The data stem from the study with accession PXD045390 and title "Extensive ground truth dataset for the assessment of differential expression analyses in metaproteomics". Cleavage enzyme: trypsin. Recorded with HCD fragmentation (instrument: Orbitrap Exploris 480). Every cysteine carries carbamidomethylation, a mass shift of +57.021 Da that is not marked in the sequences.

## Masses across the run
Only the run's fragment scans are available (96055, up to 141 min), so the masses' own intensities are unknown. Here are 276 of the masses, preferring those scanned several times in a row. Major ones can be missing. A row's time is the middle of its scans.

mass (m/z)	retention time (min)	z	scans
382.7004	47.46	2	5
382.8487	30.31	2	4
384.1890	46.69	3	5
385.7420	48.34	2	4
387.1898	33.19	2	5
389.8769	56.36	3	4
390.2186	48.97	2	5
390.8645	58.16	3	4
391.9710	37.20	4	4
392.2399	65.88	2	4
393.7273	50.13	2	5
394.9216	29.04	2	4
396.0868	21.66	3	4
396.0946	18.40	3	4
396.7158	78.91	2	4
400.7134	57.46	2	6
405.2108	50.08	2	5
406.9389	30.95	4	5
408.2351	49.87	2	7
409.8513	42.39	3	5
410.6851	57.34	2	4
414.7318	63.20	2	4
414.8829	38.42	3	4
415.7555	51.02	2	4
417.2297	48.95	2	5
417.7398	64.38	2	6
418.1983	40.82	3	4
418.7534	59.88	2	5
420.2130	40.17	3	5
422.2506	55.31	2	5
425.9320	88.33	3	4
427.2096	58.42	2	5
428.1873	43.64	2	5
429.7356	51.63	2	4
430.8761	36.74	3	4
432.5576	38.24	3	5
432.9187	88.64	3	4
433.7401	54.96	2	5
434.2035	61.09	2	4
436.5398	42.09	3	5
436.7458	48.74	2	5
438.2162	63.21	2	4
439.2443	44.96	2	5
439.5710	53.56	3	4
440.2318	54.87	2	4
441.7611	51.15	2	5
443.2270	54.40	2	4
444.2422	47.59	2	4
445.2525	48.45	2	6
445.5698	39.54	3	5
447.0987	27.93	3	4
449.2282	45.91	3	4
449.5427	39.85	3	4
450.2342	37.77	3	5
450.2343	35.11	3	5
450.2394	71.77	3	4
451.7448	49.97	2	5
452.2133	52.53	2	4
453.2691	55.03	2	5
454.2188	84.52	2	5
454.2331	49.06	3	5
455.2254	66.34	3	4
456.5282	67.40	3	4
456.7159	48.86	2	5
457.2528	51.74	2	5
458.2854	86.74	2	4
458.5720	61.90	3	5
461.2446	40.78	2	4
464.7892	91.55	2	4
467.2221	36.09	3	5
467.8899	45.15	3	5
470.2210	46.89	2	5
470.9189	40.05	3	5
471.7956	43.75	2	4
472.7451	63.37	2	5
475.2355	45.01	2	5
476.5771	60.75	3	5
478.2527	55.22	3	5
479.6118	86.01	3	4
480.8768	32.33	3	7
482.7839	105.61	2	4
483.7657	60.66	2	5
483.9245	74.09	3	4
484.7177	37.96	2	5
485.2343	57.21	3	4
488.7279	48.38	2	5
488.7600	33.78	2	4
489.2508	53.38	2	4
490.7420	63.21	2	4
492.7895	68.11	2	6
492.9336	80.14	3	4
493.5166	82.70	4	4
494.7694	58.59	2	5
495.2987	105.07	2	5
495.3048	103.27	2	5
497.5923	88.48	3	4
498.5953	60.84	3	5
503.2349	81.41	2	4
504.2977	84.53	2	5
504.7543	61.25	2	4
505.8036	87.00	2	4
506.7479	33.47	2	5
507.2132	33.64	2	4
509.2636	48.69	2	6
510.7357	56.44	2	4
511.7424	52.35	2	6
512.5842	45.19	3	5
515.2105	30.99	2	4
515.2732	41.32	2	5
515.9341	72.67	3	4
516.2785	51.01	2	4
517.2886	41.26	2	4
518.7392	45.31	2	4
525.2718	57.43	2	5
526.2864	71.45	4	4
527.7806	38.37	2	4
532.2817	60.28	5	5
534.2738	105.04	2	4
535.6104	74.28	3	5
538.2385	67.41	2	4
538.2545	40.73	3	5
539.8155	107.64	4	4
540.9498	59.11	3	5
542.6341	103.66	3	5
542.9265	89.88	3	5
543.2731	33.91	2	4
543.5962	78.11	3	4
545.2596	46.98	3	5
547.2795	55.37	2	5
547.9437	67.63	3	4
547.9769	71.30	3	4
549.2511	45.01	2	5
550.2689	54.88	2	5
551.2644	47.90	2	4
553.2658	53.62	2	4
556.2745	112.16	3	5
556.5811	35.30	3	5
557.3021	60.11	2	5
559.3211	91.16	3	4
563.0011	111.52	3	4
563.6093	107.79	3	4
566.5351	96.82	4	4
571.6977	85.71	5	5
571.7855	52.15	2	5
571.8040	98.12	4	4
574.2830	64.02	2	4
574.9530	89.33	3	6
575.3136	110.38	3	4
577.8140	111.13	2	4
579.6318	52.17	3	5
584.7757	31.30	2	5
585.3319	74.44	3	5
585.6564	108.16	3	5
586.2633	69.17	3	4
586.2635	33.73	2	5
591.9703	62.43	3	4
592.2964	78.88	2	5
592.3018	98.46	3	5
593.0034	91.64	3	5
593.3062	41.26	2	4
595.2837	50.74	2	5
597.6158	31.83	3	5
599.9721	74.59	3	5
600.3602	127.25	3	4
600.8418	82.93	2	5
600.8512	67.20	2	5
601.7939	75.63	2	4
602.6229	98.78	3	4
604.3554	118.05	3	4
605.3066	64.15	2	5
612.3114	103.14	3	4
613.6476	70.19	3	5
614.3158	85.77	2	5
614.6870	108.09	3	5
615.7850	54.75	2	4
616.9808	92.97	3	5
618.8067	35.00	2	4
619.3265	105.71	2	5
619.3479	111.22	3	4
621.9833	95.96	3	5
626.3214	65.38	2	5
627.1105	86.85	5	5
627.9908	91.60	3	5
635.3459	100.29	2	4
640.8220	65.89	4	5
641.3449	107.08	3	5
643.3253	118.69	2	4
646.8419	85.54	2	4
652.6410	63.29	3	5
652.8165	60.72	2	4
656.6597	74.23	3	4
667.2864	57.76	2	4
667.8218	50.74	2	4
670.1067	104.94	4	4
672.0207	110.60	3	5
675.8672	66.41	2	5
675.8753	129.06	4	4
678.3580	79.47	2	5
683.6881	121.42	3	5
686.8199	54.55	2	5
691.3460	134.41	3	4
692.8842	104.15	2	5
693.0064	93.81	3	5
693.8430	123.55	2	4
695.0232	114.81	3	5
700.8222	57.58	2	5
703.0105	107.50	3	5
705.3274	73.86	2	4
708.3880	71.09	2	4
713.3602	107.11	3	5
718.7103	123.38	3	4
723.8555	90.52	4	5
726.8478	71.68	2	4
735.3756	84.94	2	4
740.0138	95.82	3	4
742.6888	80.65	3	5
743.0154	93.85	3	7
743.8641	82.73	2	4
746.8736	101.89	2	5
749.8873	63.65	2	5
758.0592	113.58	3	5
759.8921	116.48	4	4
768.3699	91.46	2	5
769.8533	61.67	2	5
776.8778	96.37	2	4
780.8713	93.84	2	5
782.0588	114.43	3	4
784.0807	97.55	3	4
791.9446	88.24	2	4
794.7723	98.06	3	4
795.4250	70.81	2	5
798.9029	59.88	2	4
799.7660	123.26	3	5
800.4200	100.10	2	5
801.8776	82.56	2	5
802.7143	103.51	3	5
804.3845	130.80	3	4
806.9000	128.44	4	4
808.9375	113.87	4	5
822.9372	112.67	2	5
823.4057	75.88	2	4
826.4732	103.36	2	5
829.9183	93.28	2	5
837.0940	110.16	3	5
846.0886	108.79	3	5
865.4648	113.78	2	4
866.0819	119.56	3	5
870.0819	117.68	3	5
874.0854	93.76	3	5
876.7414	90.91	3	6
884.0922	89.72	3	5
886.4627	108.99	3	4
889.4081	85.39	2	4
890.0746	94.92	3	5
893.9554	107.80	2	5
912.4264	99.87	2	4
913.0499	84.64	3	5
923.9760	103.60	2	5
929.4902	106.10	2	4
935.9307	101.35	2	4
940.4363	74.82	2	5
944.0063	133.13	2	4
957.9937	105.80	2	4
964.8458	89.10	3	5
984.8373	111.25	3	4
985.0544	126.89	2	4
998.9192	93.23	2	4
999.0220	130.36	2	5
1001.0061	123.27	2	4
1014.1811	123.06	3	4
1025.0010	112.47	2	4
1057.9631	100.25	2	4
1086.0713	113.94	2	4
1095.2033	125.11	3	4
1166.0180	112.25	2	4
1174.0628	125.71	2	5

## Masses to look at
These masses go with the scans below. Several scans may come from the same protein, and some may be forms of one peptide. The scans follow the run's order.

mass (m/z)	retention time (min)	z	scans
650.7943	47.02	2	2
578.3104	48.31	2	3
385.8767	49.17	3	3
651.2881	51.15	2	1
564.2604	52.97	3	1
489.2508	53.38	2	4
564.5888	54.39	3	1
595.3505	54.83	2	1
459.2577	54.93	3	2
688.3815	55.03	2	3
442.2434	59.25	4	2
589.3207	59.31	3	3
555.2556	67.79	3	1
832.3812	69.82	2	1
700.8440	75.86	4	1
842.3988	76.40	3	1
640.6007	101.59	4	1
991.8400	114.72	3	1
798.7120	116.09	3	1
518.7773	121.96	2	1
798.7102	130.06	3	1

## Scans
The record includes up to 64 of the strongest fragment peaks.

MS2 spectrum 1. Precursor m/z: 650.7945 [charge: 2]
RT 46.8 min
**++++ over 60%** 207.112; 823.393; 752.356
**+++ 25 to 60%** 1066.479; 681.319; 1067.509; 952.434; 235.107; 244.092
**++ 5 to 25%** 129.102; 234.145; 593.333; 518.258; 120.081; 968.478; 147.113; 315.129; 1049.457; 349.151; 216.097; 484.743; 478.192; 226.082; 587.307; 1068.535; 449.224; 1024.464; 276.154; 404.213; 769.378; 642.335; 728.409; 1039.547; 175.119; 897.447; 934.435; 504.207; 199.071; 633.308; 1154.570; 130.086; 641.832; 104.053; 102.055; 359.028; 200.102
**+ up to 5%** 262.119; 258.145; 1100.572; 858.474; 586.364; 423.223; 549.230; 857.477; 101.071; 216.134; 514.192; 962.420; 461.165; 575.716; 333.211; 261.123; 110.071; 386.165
Labelled peaks:
- a(2), 207.112
- y(8), 823.393
- y(7), 752.356
- y(10), 1066.479
- y(6), 681.319
- y(9), 952.434
- b(2), 235.107
- int(NE), 244.092
- y(1)-18, 129.102
- y(5), 518.258
- immonium F, 120.081
- y(1), 147.113
- int(NEA), 315.129
- y(10)-17, 1049.457
- b(3), 349.151
- int(NE-28), 216.097
- b(4), 478.192
- int(NE-18), 226.082
- y(2), 276.154
- y(4), 404.213
- y(1)-17, 130.086
- immonium E, 102.055
- int(FN), 262.119
- y(2)-18, 258.145
- b(5), 549.230
- b(4)-17, 461.165
- int(NEAA), 386.165
Candidate sequences:
1. SFNEAAYNGAEK (confidence 99%)
Protein: Outer membrane basic lipo-protein (RL0196, Q1MMW7, Rhizobium johnstonii)
Looks chimeric with: DSREPALQAVSK, charge 2, m/z 650.85; its peaks: y(2) 234.145, y(3) 333.211, b(7) 769.378, b(8) 897.447, b(9) 968.478

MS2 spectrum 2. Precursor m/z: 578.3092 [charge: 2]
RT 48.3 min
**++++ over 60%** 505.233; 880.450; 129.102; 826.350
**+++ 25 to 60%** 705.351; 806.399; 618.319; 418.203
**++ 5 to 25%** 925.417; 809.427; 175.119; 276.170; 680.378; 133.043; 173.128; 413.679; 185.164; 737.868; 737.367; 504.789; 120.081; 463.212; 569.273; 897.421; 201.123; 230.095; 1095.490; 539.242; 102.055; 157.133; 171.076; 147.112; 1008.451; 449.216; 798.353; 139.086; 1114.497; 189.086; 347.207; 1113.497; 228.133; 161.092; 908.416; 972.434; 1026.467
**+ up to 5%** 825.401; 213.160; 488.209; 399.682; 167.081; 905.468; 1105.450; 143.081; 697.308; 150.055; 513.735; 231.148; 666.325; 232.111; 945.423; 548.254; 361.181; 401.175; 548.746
Labelled peaks:
- y(8), 880.450
- y(1), 175.119
- b(2), 276.170
- y(6), 680.378
- immonium F, 120.081
- immonium E, 102.055
- b(3), 347.207
Candidate sequences:
1. FKAETGIAYR (confidence 90%)
Protein: Outer membrane basic lipo-protein (RL0196, Q1MMW7, Rhizobium johnstonii)
Looks chimeric with: CPPRDAEVTSLSGGER, charge 3, m/z 577.61; its peaks: y(3) 361.181, y(4) 418.203, y(5) 505.233, y(6) 618.319, b(6) 697.308, y(7) 705.351, y(8) 806.399, b(7) 826.350, y(9) 905.468, b(8) 925.417, b(9) 1026.467, b(10) 1113.497

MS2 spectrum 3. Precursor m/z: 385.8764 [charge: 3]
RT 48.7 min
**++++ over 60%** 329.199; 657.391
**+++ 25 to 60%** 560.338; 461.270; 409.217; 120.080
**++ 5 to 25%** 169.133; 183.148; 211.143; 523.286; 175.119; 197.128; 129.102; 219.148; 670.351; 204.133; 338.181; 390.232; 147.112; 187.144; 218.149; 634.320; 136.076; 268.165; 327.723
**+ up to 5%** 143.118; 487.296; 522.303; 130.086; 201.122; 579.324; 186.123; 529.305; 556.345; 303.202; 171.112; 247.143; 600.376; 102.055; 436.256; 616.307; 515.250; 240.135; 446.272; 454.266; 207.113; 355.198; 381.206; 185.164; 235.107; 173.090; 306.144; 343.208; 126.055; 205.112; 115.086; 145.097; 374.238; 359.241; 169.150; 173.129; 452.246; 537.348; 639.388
Labelled peaks:
- b(3)-18, 329.199
- y(3), 409.217
- immonium F, 120.080
- y(1), 175.119
- y(2), 338.181
- b(6), 634.320
- immonium Y, 136.076
- y(4), 522.303
- y(5), 579.324
- immonium E, 102.055
- b(6)-18, 616.307
- y(3)^2, 205.112
Candidate sequences:
1. FKAETGIAYR (confidence 98%)
Protein: Outer membrane basic lipo-protein (RL0196, Q1MMW7, Rhizobium johnstonii)
Looks chimeric with: LPVASVGK, charge 2, m/z 385.74; its peaks: y(1) 147.112, y(2) 204.133, b(2) 211.143, y(3) 303.202, y(4) 390.232, y(5) 461.270, y(6) 560.338, y(7) 657.391

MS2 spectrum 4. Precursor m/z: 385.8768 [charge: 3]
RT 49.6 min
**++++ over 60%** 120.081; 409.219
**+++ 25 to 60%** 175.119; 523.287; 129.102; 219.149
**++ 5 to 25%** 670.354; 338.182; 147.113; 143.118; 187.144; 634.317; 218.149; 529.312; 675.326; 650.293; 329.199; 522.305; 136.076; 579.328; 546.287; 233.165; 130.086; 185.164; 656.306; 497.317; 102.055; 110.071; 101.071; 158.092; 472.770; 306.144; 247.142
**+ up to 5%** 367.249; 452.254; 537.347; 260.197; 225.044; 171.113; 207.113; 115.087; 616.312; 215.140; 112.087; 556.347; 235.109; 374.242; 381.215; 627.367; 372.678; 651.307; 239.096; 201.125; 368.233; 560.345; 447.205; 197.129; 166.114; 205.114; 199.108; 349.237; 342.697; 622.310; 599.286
Same precursor as scan 3. Shared peaks include scan 3's b(6), y(1), y(2), y(3), y(3)^2, y(4) and y(5).
Labelled peaks:
- immonium F, 120.081
- y(3), 409.219
- y(1), 175.119
- y(2), 338.182
- int(GI-28), 143.118
- b(6), 634.317
- b(3)-18, 329.199
- y(4), 522.305
- immonium Y, 136.076
- y(5), 579.328
- immonium E, 102.055
- y(1)-17, 158.092
- int(GI), 171.113
- int(AY-28), 207.113
- b(6)-18, 616.312
- immonium R-17, 112.087
- int(AY), 235.109
- y(3)^2, 205.114
Candidate sequences:
1. FKAETGIAYR (confidence 99%)
Protein: Outer membrane basic lipo-protein (RL0196, Q1MMW7, Rhizobium johnstonii)

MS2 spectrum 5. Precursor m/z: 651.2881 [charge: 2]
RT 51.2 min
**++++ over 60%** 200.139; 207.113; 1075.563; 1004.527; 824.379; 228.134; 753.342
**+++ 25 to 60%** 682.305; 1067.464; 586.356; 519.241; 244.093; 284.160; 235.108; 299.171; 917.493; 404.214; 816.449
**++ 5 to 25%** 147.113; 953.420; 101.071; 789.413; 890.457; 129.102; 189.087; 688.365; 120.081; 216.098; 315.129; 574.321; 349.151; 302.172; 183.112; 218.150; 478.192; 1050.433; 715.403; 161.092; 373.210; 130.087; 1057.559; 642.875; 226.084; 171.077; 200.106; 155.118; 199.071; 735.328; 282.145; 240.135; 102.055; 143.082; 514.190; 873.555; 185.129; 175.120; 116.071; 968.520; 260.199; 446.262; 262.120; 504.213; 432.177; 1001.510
Compared with scan 1, the neutral mass is about 0.99 Da heavier. The peaks in common include that scan's b(2), b(3), b(4), y(1) and y(4). Shifted by that mass: that scan's y(5) to 519.241, y(6) to 682.305, y(7) to 753.342, y(8) to 824.379, y(9) to 953.420.
Labelled peaks:
- a(2), 207.113
- y(8), 824.379
- y(7), 753.342
- y(6), 682.305
- y(10), 1067.464
- y(5), 519.241
- int(N[Deamidated]GA), 244.093
- b(2), 235.108
- y(4), 404.214
- y(1), 147.113
- y(9), 953.420
- y(1)-18, 129.102
- immonium F, 120.081
- int(NEA), 315.129
- b(3), 349.151
- b(4), 478.192
- y(10)-17, 1050.433
- y(1)-17, 130.087
- y(7)-18, 735.328
- immonium E, 102.055
Candidate sequences:
1. SFNEAAYN[Deamidated]GAEK (confidence 98%)
Protein: Outer membrane basic lipo-protein (RL0196, Q1MMW7, Rhizobium johnstonii)

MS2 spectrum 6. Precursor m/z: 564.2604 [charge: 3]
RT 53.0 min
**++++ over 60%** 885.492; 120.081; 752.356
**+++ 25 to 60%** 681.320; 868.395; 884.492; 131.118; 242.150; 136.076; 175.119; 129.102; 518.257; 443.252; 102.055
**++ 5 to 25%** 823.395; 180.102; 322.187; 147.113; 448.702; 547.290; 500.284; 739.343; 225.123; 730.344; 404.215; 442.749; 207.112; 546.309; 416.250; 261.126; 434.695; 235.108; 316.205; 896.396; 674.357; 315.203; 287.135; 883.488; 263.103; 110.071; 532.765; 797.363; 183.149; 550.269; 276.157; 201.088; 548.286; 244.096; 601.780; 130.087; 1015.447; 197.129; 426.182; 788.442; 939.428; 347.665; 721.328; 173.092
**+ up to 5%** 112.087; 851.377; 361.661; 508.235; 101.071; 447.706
Relative to scan 1, this peptide measures about 390.18 Da heavier. Shared peaks include scan 1's y(1), y(2), y(4), y(5), y(6), y(7) and y(8). Shifted by that mass: scan 1's b(3) to 739.343 (b(6) here), b(4) to 868.395 (b(7) here), b(5) to 939.428 (b(8) here).
Labelled peaks:
- immonium F, 120.081
- y(7), 752.356
- y(6), 681.320
- b(7), 868.395
- immonium Y, 136.076
- y(1)-18, 129.102
- y(5), 518.257
- immonium E, 102.055
- y(8), 823.395
- y(1), 147.113
- b(6), 739.343
- y(4), 404.215
- b(7)^2, 434.695
- a(2), 235.108
- b(2), 263.103
- y(2), 276.157
- y(1)-17, 130.087
- b(7)-17^2, 426.182
- b(8), 939.428
- b(6)-18, 721.328
- b(6)-17^2, 361.661
Candidate sequences:
1. FDKSFNEAAYNGAEK (confidence 99%)
Protein: Outer membrane basic lipo-protein (RL0196, Q1MMW7, Rhizobium johnstonii)

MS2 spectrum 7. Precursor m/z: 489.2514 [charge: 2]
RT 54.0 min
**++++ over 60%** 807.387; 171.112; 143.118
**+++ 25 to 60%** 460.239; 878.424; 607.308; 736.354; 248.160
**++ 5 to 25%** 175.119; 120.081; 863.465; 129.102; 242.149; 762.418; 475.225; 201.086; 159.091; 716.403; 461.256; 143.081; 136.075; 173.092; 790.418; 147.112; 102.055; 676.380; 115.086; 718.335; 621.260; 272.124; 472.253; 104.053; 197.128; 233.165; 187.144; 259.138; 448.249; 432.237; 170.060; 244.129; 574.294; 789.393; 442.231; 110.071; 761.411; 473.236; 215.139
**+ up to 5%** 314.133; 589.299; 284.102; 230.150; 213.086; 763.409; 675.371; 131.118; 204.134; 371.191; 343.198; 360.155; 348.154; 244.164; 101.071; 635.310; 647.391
Labelled peaks:
- y(7), 807.387
- b(2), 171.112
- a(2), 143.118
- y(4), 460.239
- y(8), 878.424
- y(5), 607.308
- y(6), 736.354
- y(2), 248.160
- immonium F, 120.081
- y(1)-18, 129.102
- b(3), 242.149
- int(AE), 201.086
- int(AA), 143.081
- int(AE-28), 173.092
- y(1), 147.112
- immonium E, 102.055
- int(AA-28), 115.086
- y(6)-18, 718.335
- int(AAE), 272.124
- y(4)-18, 442.231
- int(PDT), 314.133
- y(5)-18, 589.299
- y(2)-18, 230.150
- int(PD), 213.086
- b(4), 371.191
- a(4), 343.198
- int(FPD), 360.155
- int(AEF), 348.154
Candidate sequences:
1. VAAEFPDTK (confidence 99%)
Protein: Outer membrane basic lipo-protein (RL0196, Q1MMW7, Rhizobium johnstonii)

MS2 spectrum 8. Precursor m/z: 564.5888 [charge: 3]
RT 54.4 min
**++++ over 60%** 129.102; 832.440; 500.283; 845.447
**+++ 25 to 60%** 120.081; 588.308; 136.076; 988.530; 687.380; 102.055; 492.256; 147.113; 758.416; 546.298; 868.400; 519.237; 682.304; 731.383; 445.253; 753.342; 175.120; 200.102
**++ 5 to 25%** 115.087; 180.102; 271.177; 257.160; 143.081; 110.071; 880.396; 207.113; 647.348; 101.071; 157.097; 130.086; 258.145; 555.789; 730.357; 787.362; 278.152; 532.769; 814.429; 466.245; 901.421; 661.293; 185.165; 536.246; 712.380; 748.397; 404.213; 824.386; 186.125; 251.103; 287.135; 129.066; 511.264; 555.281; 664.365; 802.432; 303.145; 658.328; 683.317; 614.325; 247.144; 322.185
Relative to scan 6, the neutral mass is about 0.99 Da heavier. The peaks in common include that scan's y(1) and y(4). Moved by the same mass: that scan's y(5) to 519.237, y(6) to 682.304, y(7) to 753.342, y(8) to 824.386.
Labelled peaks:
- y(1)-18, 129.102
- immonium F, 120.081
- immonium Y, 136.076
- immonium E, 102.055
- y(1), 147.113
- y(5), 519.237
- y(6), 682.304
- y(7), 753.342
- y(1)-17, 130.086
- y(2)-18, 258.145
- y(4), 404.213
- y(8), 824.386
Candidate sequences:
1. FDKSFNEAAYN[Deamidated]GAEK (confidence 90%)
Protein: Outer membrane basic lipo-protein (RL0196, Q1MMW7, Rhizobium johnstonii)

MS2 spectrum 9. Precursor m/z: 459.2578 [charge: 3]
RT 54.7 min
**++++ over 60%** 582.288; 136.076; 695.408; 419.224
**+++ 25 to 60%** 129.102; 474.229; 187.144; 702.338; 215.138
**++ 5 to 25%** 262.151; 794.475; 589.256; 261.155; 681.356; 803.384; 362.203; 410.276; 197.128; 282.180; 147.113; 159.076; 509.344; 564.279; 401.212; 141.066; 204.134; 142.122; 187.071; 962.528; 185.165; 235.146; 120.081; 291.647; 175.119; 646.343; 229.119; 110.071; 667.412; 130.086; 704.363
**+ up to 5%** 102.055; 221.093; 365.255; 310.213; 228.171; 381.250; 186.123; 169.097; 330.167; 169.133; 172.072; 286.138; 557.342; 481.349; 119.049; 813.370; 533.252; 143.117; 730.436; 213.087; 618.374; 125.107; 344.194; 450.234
Labelled peaks:
- y(6), 582.288
- immonium Y, 136.076
- b(7), 695.408
- y(5), 419.224
- y(1)-18, 129.102
- b(8), 794.475
- y(3), 261.155
- y(7), 681.356
- y(4), 362.203
- int(KPAL), 410.276
- int(PAL), 282.180
- y(1), 147.113
- a(2), 159.076
- y(6)-18, 564.279
- y(5)-18, 401.212
- y(2), 204.134
- b(2), 187.071
- y(10), 962.528
- y(6)^2, 291.647
- a(7), 667.412
- y(1)-17, 130.086
- int(YG), 221.093
- int(VK), 228.171
- int(PALV), 381.250
- y(2)-18, 186.123
- int(PA), 169.097
- b(3), 286.138
- y(4)-18, 344.194
Candidate sequences:
1. ADVKPALVYGTGGK (confidence 99%)
Protein: Outer membrane basic lipo-protein (RL0196, Q1MMW7, Rhizobium johnstonii)

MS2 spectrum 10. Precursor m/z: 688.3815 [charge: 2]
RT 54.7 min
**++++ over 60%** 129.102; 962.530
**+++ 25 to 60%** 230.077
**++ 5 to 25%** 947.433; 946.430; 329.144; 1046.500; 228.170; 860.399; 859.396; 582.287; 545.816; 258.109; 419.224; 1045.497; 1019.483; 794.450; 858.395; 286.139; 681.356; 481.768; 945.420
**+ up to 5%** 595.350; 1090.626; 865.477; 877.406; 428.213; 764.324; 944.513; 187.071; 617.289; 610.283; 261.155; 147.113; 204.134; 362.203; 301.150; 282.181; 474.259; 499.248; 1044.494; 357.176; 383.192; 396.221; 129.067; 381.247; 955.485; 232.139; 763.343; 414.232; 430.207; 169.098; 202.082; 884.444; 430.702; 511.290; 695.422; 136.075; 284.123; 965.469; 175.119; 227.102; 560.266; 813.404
The same neutral mass as scan 9, in a different charge state and at about the same time. The peaks in common include scan 9's y(1), y(2), y(3), y(4), y(5), y(6), y(7) and y(10).
Labelled peaks:
- y(1)-18, 129.102
- y(10), 962.530
- y(6), 582.287
- y(11)^2, 545.816
- y(5), 419.224
- b(3), 286.139
- y(7), 681.356
- y(10)^2, 481.768
- y(12)^2, 595.350
- y(11), 1090.626
- y(9), 865.477
- y(10)-18, 944.513
- b(2), 187.071
- y(3), 261.155
- y(1), 147.113
- y(2), 204.134
- y(4), 362.203
- int(PAL), 282.181
- b(4)-18, 396.221
- int(PALV), 381.247
- b(4), 414.232
- b(5), 511.290
- immonium Y, 136.075
Candidate sequences:
1. ADVKPALVYGTGGK (confidence 99%)
Protein: Outer membrane basic lipo-protein (RL0196, Q1MMW7, Rhizobium johnstonii)

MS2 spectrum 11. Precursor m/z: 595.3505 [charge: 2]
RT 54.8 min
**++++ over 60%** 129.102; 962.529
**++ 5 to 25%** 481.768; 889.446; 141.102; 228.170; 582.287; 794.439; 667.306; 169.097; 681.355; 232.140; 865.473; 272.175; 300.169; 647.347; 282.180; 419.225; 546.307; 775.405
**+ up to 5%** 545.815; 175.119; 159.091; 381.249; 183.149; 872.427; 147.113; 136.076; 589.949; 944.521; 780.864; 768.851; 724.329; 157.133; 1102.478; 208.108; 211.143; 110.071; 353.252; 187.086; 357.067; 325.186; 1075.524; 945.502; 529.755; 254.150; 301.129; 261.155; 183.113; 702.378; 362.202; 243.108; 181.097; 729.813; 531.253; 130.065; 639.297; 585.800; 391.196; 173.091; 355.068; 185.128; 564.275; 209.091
Against scan 10, this peptide measures about 186.06 Da lighter. Recurring here: that scan's y(4), y(5), y(6), y(7), y(9), y(10), y(10)^2 and y(11)^2. Shifted by that mass: scan 10's b(4) to 228.170 (b(2) here).
Labelled peaks:
- y(1)-18, 129.102
- y(10), 962.529
- y(10)^2, 481.768
- int(PA-28), 141.102
- b(2), 228.170
- y(6), 582.287
- y(8), 794.439
- int(PA), 169.097
- y(7), 681.355
- y(9), 865.473
- int(PAL), 282.180
- y(5), 419.225
- y(11)^2, 545.815
- int(PALV), 381.249
- y(1), 147.113
- immonium Y, 136.076
- y(10)-18, 944.521
- int(AL-28), 157.133
- b(2)-17, 211.143
- y(10)-17, 945.502
- y(3), 261.155
- y(4), 362.202
- int(AL), 185.128
- y(6)-18, 564.275
Candidate sequences:
1. VKPALVYGTGGK (confidence 99%)
Protein: Outer membrane basic lipo-protein (RL0196, Q1MMW7, Rhizobium johnstonii)

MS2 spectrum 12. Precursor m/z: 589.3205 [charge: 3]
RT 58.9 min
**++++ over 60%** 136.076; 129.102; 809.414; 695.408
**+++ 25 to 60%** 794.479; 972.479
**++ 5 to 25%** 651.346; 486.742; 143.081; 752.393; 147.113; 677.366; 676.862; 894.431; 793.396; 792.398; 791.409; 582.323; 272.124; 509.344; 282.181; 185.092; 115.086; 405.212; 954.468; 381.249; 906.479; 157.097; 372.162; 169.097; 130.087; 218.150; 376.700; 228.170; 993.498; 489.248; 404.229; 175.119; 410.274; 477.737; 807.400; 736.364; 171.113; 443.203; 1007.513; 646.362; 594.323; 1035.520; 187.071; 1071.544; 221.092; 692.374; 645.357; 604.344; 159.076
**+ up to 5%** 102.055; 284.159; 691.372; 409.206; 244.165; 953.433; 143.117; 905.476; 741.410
Relative to scan 9, this peptide measures about 390.19 Da heavier. Shared peaks include scan 9's b(2), b(7), b(8) and y(1). Shifted by that mass: scan 9's y(2) to 594.323 (y(5) here), y(3) to 651.346 (y(6) here), y(4) to 752.393 (y(7) here), y(5) to 809.414 (y(8) here), y(6) to 972.479 (y(9) here).
Labelled peaks:
- immonium Y, 136.076
- y(1)-18, 129.102
- y(8), 809.414
- b(7), 695.408
- b(8), 794.479
- y(9), 972.479
- y(6), 651.346
- y(9)^2, 486.742
- y(7), 752.393
- y(1), 147.113
- y(13)^2 iso1, 677.366
- y(13)^2, 676.862
- y(8)-18, 791.409
- b(6), 582.323
- int(PAL), 282.181
- y(8)^2, 405.212
- y(9)-18, 954.468
- int(PALV), 381.249
- int(PA), 169.097
- y(1)-17, 130.087
- y(7)^2, 376.700
- int(VK), 228.170
- int(KPAL), 410.274
- y(9)-18^2, 477.737
- y(5), 594.323
- b(2), 187.071
- y(10), 1071.544
- int(YG), 221.092
- a(2), 159.076
- y(3), 409.206
Candidate sequences:
1. ADVKPALVYGTGGKFDK (confidence 99%)
Protein: Outer membrane basic lipo-protein (RL0196, Q1MMW7, Rhizobium johnstonii)

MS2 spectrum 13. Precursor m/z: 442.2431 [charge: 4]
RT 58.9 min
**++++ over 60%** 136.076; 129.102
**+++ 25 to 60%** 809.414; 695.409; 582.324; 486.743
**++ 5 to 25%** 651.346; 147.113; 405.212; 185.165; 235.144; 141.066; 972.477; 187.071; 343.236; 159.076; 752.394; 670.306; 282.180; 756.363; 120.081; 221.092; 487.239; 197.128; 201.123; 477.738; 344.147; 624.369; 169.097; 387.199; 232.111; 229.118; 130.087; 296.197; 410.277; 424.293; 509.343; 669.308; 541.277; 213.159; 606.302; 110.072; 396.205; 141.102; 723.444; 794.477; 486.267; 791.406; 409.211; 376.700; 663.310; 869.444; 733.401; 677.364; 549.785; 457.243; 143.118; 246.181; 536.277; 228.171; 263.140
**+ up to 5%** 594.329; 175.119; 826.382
Same neutral mass as scan 12, at another charge and at about the same time. The peaks in common include scan 12's y(5), y(6), y(7), y(7)^2, y(8), y(8)^2, y(9) and y(9)^2.
Labelled peaks:
- immonium Y, 136.076
- y(1)-18, 129.102
- y(8), 809.414
- b(7), 695.409
- b(6), 582.324
- y(9)^2, 486.743
- y(6), 651.346
- y(1), 147.113
- y(8)^2, 405.212
- int(LV-28), 185.165
- int(VY-28), 235.144
- y(9), 972.477
- b(2), 187.071
- a(2), 159.076
- y(7), 752.394
- int(PAL), 282.180
- immonium F, 120.081
- int(YG), 221.092
- y(9)-18^2, 477.738
- int(PA), 169.097
- y(1)-17, 130.087
- int(KPAL), 410.277
- int(LV), 213.159
- y(8)-18^2, 396.205
- int(PA-28), 141.102
- b(8), 794.477
- y(8)-18, 791.406
- y(3), 409.211
- y(7)^2, 376.700
- y(10)^2, 536.277
- int(VK), 228.171
- int(VY), 263.140
- y(5), 594.329
Candidate sequences:
1. ADVKPALVYGTGGKFDK (confidence 99%)
Protein: Outer membrane basic lipo-protein (RL0196, Q1MMW7, Rhizobium johnstonii)

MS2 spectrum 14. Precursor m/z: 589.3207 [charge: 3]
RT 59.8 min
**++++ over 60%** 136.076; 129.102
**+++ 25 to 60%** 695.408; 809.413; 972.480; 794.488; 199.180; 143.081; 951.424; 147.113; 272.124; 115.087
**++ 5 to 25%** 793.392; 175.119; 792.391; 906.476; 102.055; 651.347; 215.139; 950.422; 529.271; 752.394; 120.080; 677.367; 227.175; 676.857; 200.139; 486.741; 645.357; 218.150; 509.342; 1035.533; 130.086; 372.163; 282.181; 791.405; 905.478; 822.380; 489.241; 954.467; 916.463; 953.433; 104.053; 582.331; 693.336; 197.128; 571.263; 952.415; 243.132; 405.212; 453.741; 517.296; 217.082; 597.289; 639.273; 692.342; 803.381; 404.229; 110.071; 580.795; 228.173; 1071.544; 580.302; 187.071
Same precursor as scan 12. Shared peaks include scan 12's y(6), y(7), y(8), y(8)^2, y(9), y(9)^2, y(10) and y(13)^2.
Labelled peaks:
- immonium Y, 136.076
- y(1)-18, 129.102
- b(7), 695.408
- y(8), 809.413
- y(9), 972.480
- y(1), 147.113
- y(8)-17, 792.391
- y(6), 651.347
- y(7), 752.394
- immonium F, 120.080
- y(13)^2, 676.857
- y(9)^2, 486.741
- y(1)-17, 130.086
- int(PAL), 282.181
- y(8)-18, 791.405
- y(9)-18, 954.467
- b(6), 582.331
- y(8)^2, 405.212
- int(VK), 228.173
- y(10), 1071.544
- b(2), 187.071
Candidate sequences:
1. ADVKPALVYGTGGKFDK (confidence 99%)
Protein: Outer membrane basic lipo-protein (RL0196, Q1MMW7, Rhizobium johnstonii)

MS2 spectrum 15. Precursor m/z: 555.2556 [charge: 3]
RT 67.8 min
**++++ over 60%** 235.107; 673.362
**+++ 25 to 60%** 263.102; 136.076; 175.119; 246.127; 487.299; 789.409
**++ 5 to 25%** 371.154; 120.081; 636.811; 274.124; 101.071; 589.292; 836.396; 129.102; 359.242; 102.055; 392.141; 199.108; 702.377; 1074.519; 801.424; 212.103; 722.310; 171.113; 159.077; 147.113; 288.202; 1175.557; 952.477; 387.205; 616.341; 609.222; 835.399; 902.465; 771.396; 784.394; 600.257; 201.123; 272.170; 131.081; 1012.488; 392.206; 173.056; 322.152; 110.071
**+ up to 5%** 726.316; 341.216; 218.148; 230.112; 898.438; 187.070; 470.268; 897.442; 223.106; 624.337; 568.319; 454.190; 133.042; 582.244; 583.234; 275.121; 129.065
Labelled peaks:
- a(2), 235.107
- y(6), 673.362
- b(2), 263.102
- y(1), 175.119
- y(4), 487.299
- int(PTGD), 371.154
- immonium F, 120.081
- y(12)^2, 636.811
- immonium Q, 101.071
- y(3), 359.242
- immonium E, 102.055
- b(3), 392.141
- int(PT), 199.108
- y(10), 1074.519
- y(7), 801.424
- int(TQ-18), 212.103
- int(PT-28), 171.113
- int(TG), 159.077
- y(2), 288.202
- y(11), 1175.557
- y(5), 616.341
- y(8), 902.465
- y(7)-17, 784.394
- int(PTGDTQ), 600.257
- int(TG-28), 131.081
- y(7)-18^2, 392.206
- int(GD), 173.056
- int(TQ), 230.112
- int(GE), 187.070
- y(4)-17, 470.268
Candidate sequences:
1. DFEPTGDTQGEQAIR (confidence 99%)
Protein: Outer membrane basic lipo-protein (RL0196, Q1MMW7, Rhizobium johnstonii)

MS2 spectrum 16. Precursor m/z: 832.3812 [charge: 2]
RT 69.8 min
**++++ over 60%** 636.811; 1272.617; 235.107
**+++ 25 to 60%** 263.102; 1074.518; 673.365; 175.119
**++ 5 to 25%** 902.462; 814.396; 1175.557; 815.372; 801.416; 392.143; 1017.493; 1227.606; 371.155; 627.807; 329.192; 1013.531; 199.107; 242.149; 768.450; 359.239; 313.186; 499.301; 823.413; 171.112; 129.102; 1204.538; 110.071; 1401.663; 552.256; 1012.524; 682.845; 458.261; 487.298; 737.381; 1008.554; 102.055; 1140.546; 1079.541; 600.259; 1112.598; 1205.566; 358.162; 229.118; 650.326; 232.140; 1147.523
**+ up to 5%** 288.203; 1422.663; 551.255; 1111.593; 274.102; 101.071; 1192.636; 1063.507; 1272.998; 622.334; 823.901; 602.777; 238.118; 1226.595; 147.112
Same neutral mass as scan 15, at another charge, but 2 min later. Shared peaks include scan 15's y(3), y(4), y(6), y(7), y(8), y(10), y(11) and y(12)^2.
Labelled peaks:
- y(12)^2, 636.811
- y(12), 1272.617
- a(2), 235.107
- b(2), 263.102
- y(10), 1074.518
- y(6), 673.365
- y(1), 175.119
- y(8), 902.462
- y(11), 1175.557
- y(7), 801.416
- b(3), 392.143
- y(9), 1017.493
- int(PTGD), 371.155
- y(12)-18^2, 627.807
- int(PT), 199.107
- y(3), 359.239
- int(QAI), 313.186
- int(PT-28), 171.112
- y(13), 1401.663
- y(4), 487.298
- immonium E, 102.055
- int(PTGDTQ), 600.259
- y(2), 288.203
- int(TGD), 274.102
- immonium Q, 101.071
Candidate sequences:
1. DFEPTGDTQGEQAIR (confidence 99%)
Protein: Outer membrane basic lipo-protein (RL0196, Q1MMW7, Rhizobium johnstonii)

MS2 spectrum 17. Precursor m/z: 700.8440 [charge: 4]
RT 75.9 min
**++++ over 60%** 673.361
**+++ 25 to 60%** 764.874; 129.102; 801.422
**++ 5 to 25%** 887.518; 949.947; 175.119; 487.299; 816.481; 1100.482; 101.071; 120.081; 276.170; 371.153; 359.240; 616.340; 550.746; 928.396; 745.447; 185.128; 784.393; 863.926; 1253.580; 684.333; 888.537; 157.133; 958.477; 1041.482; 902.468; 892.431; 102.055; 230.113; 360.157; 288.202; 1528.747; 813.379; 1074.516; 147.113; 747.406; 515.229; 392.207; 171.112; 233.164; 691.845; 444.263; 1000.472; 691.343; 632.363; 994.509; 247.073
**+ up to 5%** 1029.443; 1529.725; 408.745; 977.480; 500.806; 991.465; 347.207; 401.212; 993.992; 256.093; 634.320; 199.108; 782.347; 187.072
Compared with scan 16, this peptide measures about 1136.60 Da heavier. Shared peaks include that scan's y(1), y(2), y(3), y(4), y(6), y(7), y(8) and y(10). Moved by the same mass: scan 16's b(3) to 1528.747 (b(13) here).
Labelled peaks:
- y(6), 673.361
- b(13)^2, 764.874
- y(7), 801.422
- b(17)^2, 949.947
- y(1), 175.119
- y(4), 487.299
- immonium Q, 101.071
- immonium F, 120.081
- b(2), 276.170
- int(PTGD), 371.153
- y(3), 359.240
- y(5), 616.340
- y(7)-17, 784.393
- b(15)^2, 863.926
- y(8), 902.468
- b(16)^2, 892.431
- immonium E, 102.055
- b(4)-17^2, 230.113
- y(2), 288.202
- b(13), 1528.747
- y(10), 1074.516
- b(7), 747.406
- y(7)-18^2, 392.207
- int(GI), 171.112
- b(12)-17^2, 691.845
- b(18)^2, 1000.472
- b(12)-18^2, 691.343
- b(18)-18^2, 991.465
- b(3), 347.207
- y(7)^2, 401.212
- b(6), 634.320
- int(PT), 199.108
- int(GE), 187.072
Candidate sequences:
1. FKAETGIAYRDFEPTGDTQGEQAIR (confidence 98%)
Protein: Outer membrane basic lipo-protein (RL0196, Q1MMW7, Rhizobium johnstonii)
Looks chimeric with: LADENKNDEALAALDKLEK, charge 3, m/z 700.70; its peaks: y(1) 147.113, b(2) 185.128, y(5) 632.363, y(6) 745.447, y(7) 816.481, y(8) 887.518, b(9) 1029.443, b(10) 1100.482

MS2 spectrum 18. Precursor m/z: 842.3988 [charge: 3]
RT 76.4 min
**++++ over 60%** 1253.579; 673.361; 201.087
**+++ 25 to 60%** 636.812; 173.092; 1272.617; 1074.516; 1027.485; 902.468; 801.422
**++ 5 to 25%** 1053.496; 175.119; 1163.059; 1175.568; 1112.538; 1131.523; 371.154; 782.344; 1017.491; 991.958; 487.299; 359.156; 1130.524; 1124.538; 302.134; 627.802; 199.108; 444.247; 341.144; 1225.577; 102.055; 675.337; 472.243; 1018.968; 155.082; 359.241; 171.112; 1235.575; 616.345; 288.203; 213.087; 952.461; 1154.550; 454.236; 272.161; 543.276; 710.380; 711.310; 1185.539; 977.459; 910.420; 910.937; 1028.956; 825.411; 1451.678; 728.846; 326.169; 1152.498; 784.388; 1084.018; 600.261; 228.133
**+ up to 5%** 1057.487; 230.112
Relative to scan 17, the neutral mass is about 275.17 Da lighter. Shared peaks include that scan's y(2), y(3), y(4), y(5), y(6), y(7), y(8) and y(10). Moved by the same mass: scan 17's b(6) to 359.156 (b(4) here), b(7) to 472.243 (b(5) here), b(13) to 1253.579 (b(11) here).
Labelled peaks:
- b(11), 1253.579
- y(6), 673.361
- b(2), 201.087
- y(12)^2, 636.812
- a(2), 173.092
- y(12), 1272.617
- y(10), 1074.516
- y(18)^2, 1027.485
- y(8), 902.468
- y(7), 801.422
- y(1), 175.119
- y(21)^2, 1163.059
- y(11), 1175.568
- y(20)^2, 1112.538
- int(PTGD), 371.154
- y(9), 1017.491
- y(17)^2, 991.958
- y(4), 487.299
- b(4), 359.156
- b(10), 1124.538
- b(3), 302.134
- y(12)-18^2, 627.802
- int(PT), 199.108
- a(5), 444.247
- b(4)-18, 341.144
- a(11), 1225.577
- immonium E, 102.055
- b(5), 472.243
- y(18)-17^2, 1018.968
- y(3), 359.241
- int(GI), 171.112
- b(11)-18, 1235.575
- y(5), 616.345
- y(2), 288.203
- y(21)-17^2, 1154.550
- int(TGI), 272.161
- b(6), 543.276
- b(9), 977.459
- y(16)^2, 910.420
- b(13), 1451.678
- y(7)-17, 784.388
- y(19)^2, 1084.018
- int(PTGDTQ), 600.261
- y(10)-17, 1057.487
- int(TQ), 230.112
Candidate sequences:
1. AETGIAYRDFEPTGDTQGEQAIR (confidence 99%)
Protein: Outer membrane basic lipo-protein (RL0196, Q1MMW7, Rhizobium johnstonii)

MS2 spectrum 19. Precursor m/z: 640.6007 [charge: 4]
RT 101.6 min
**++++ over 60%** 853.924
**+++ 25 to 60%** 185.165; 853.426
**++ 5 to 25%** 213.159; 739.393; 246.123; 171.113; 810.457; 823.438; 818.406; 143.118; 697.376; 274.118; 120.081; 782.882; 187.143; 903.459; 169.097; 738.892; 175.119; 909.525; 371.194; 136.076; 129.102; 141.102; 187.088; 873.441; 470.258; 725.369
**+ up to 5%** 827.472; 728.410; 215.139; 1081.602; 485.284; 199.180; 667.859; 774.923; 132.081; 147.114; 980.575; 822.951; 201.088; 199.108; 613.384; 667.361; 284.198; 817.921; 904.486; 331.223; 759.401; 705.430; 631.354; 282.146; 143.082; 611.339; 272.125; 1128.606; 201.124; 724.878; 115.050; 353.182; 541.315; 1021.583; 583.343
Labelled peaks:
- b(2), 171.113
- y(7)-17, 810.457
- a(2), 143.118
- immonium F, 120.081
- y(1), 175.119
- y(8)-17, 909.525
- b(4), 371.194
- y(7), 827.472
- y(6), 728.410
- y(4), 485.284
- y(5), 613.384
- y(10), 1128.606
- b(4)-18, 353.182
- y(18)^2, 1021.583
Candidate sequences:
1. VAAEFPDTKFIIVDSVVDKPNVR (confidence 90%)
Protein: Outer membrane basic lipo-protein (RL0196, Q1MMW7, Rhizobium johnstonii)

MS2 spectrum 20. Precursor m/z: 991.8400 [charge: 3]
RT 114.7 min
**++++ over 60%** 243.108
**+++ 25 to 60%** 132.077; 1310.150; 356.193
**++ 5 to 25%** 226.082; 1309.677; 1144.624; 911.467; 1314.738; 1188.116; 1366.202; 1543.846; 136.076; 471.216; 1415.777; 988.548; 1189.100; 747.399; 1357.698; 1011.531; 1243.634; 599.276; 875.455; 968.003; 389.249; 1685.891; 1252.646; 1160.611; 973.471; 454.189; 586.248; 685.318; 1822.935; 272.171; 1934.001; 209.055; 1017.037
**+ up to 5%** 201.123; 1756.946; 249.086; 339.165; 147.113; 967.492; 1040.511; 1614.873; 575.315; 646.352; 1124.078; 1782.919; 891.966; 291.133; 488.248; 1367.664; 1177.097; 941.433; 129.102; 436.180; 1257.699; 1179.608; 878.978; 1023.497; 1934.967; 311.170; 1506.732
Labelled peaks:
- b(2), 243.108
- b(3), 356.193
- b(2)-17, 226.082
- y(27)^2, 1309.677
- y(11), 1144.624
- y(13), 1314.738
- y(25)^2, 1188.116
- y(28)^2, 1366.202
- y(16), 1543.846
- immonium Y, 136.076
- b(4), 471.216
- y(14), 1415.777
- y(9), 988.548
- y(7), 747.399
- y(28)-17^2, 1357.698
- y(26)-17^2, 1243.634
- b(5), 599.276
- y(8), 875.455
- y(3), 389.249
- y(18), 1685.891
- b(4)-17, 454.189
- y(21)^2, 1017.037
- y(19), 1756.946
- b(3)-17, 339.165
- y(1), 147.113
- y(17), 1614.873
- y(5), 575.315
- y(6), 646.352
- b(9), 941.433
- y(1)-18, 129.102
- y(12), 1257.699
- y(25)-17^2, 1179.608
- y(19)^2, 878.978
Candidate sequences:
1. NQIDQGADVIYAAAGATGLGVLQTAADNKK (confidence 90%)
Protein: a variant or close relative of Outer membrane basic lipo-protein (RL0196, Q1MMW7, Rhizobium johnstonii)

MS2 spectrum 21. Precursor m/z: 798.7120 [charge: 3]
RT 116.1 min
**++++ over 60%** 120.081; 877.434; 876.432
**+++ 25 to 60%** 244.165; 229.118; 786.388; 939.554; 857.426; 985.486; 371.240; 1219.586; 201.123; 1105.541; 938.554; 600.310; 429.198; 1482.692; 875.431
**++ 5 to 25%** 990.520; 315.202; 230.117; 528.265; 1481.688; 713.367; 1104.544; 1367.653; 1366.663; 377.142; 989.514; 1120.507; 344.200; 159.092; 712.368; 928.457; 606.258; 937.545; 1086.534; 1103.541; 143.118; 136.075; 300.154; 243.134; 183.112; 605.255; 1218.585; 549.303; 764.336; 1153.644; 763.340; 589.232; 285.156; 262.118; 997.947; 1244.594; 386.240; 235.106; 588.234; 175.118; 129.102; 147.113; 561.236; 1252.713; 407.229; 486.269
Labelled peaks:
- immonium F, 120.081
- y(6), 786.388
- y(7), 857.426
- y(9), 985.486
- y(3), 371.240
- y(5), 600.310
- b(4), 429.198
- b(5), 528.265
- immonium W, 159.092
- y(8), 928.457
- y(10), 1086.534
- b(3), 300.154
- y(12), 1244.594
- y(1), 175.118
- y(4), 486.269
Candidate sequences:
1. ADIEVFQNMTGTTGAAWNDPVR as its M+1 isotope (confidence 90%)
Protein: Outer membrane basic lipo-protein (RL0196, Q1MMW7, Rhizobium johnstonii)

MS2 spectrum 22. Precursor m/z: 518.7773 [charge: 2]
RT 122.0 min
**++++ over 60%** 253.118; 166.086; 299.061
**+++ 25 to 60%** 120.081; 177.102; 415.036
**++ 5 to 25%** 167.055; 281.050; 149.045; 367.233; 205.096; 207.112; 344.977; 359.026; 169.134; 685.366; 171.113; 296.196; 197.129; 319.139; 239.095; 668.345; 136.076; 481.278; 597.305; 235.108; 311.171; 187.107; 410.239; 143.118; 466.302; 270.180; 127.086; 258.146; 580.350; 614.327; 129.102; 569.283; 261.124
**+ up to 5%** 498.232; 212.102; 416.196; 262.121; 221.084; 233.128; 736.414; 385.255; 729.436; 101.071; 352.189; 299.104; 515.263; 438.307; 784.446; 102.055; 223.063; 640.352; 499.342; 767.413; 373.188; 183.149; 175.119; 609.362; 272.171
Labelled peaks:
- y(2), 253.118
- y(1), 166.086
- immonium F, 120.081
- a(2), 177.102
- int(PVVA), 367.233
- b(2), 205.096
- int(PV-28), 169.134
- b(7), 685.366
- int(VA), 171.113
- int(PVV), 296.196
- int(PV), 197.129
- b(3), 319.139
- b(7)-17, 668.345
- b(6)-17, 597.305
- y(2)-18, 235.108
- int(NPV), 311.171
- int(VS), 187.107
- int(NPVV), 410.239
- int(VA-28), 143.118
- int(PVVAV), 466.302
- int(VVA), 270.180
- int(AVS), 258.146
- b(6), 614.327
- b(5)-17, 498.232
- int(NP), 212.102
- b(4), 416.196
- y(3), 352.189
- b(5), 515.263
- b(8), 784.446
- b(8)-17, 767.413
Candidate sequences:
1. GFNPVVAVSF (confidence 99%)
Protein: Outer membrane basic lipo-protein (RL0196, Q1MMW7, Rhizobium johnstonii)

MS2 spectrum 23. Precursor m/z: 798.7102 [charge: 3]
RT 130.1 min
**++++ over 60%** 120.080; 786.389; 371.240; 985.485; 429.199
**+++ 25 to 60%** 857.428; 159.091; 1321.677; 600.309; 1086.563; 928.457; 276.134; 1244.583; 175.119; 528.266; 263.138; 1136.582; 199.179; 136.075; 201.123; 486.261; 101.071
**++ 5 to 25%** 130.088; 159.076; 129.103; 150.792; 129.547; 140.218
Labelled peaks:
- immonium F, 120.080
- y(6), 786.389
- y(3), 371.240
- y(9), 985.485
- b(4), 429.199
- y(7), 857.428
- immonium W, 159.091
- y(5), 600.309
- y(8), 928.457
- int(FQ), 276.134
- y(1), 175.119
- b(5), 528.266
- y(4), 486.261
- immonium Q, 101.071
- a(2), 159.076
Candidate sequences:
1. ADIEVFQNMTGTTGAAWNDPVR as its M+1 isotope (confidence 90%)
Protein: Outer membrane basic lipo-protein (RL0196, Q1MMW7, Rhizobium johnstonii)

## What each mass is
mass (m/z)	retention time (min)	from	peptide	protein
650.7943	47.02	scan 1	SFNEAAYNGAEK	Outer membrane basic lipo-protein (Q1MMW7)
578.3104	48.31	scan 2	FKAETGIAYR	Outer membrane basic lipo-protein (Q1MMW7)
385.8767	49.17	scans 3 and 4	FKAETGIAYR	Outer membrane basic lipo-protein (Q1MMW7)
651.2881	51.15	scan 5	SFNEAAYN[Deamidated]GAEK	Outer membrane basic lipo-protein (Q1MMW7)
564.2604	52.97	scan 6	FDKSFNEAAYNGAEK	Outer membrane basic lipo-protein (Q1MMW7)
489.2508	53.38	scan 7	VAAEFPDTK	Outer membrane basic lipo-protein (Q1MMW7)
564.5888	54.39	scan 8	FDKSFNEAAYN[Deamidated]GAEK	Outer membrane basic lipo-protein (Q1MMW7)
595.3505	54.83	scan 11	VKPALVYGTGGK	Outer membrane basic lipo-protein (Q1MMW7)
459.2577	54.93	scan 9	ADVKPALVYGTGGK	Outer membrane basic lipo-protein (Q1MMW7)
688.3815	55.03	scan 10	ADVKPALVYGTGGK	Outer membrane basic lipo-protein (Q1MMW7)
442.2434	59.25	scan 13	ADVKPALVYGTGGKFDK	Outer membrane basic lipo-protein (Q1MMW7)
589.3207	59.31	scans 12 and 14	ADVKPALVYGTGGKFDK	Outer membrane basic lipo-protein (Q1MMW7)
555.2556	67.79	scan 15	DFEPTGDTQGEQAIR	Outer membrane basic lipo-protein (Q1MMW7)
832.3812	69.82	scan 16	DFEPTGDTQGEQAIR	Outer membrane basic lipo-protein (Q1MMW7)
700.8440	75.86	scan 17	FKAETGIAYRDFEPTGDTQGEQAIR	Outer membrane basic lipo-protein (Q1MMW7)
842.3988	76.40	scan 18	AETGIAYRDFEPTGDTQGEQAIR	Outer membrane basic lipo-protein (Q1MMW7)
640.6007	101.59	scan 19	VAAEFPDTKFIIVDSVVDKPNVR	Outer membrane basic lipo-protein (Q1MMW7)
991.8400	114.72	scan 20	NQIDQGADVIYAAAGATGLGVLQTAADNKK	a variant or close relative of Outer membrane basic lipo-protein (Q1MMW7)
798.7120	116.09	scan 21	ADIEVFQNMTGTTGAAWNDPVR as its M+1 isotope	Outer membrane basic lipo-protein (Q1MMW7)
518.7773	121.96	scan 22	GFNPVVAVSF	Outer membrane basic lipo-protein (Q1MMW7)
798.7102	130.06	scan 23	ADIEVFQNMTGTTGAAWNDPVR as its M+1 isotope	Outer membrane basic lipo-protein (Q1MMW7)

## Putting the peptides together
- Scans 1, 2, 3, 4, 5, 6, 7, 8, 9, 10, 11, 12, 13, 14, 15, 16, 17, 18, 19, 20, 21, 22 and 23: 14 peptides of Outer membrane basic lipo-protein (RL0196, Q1MMW7, Rhizobium johnstonii) or of its close relatives.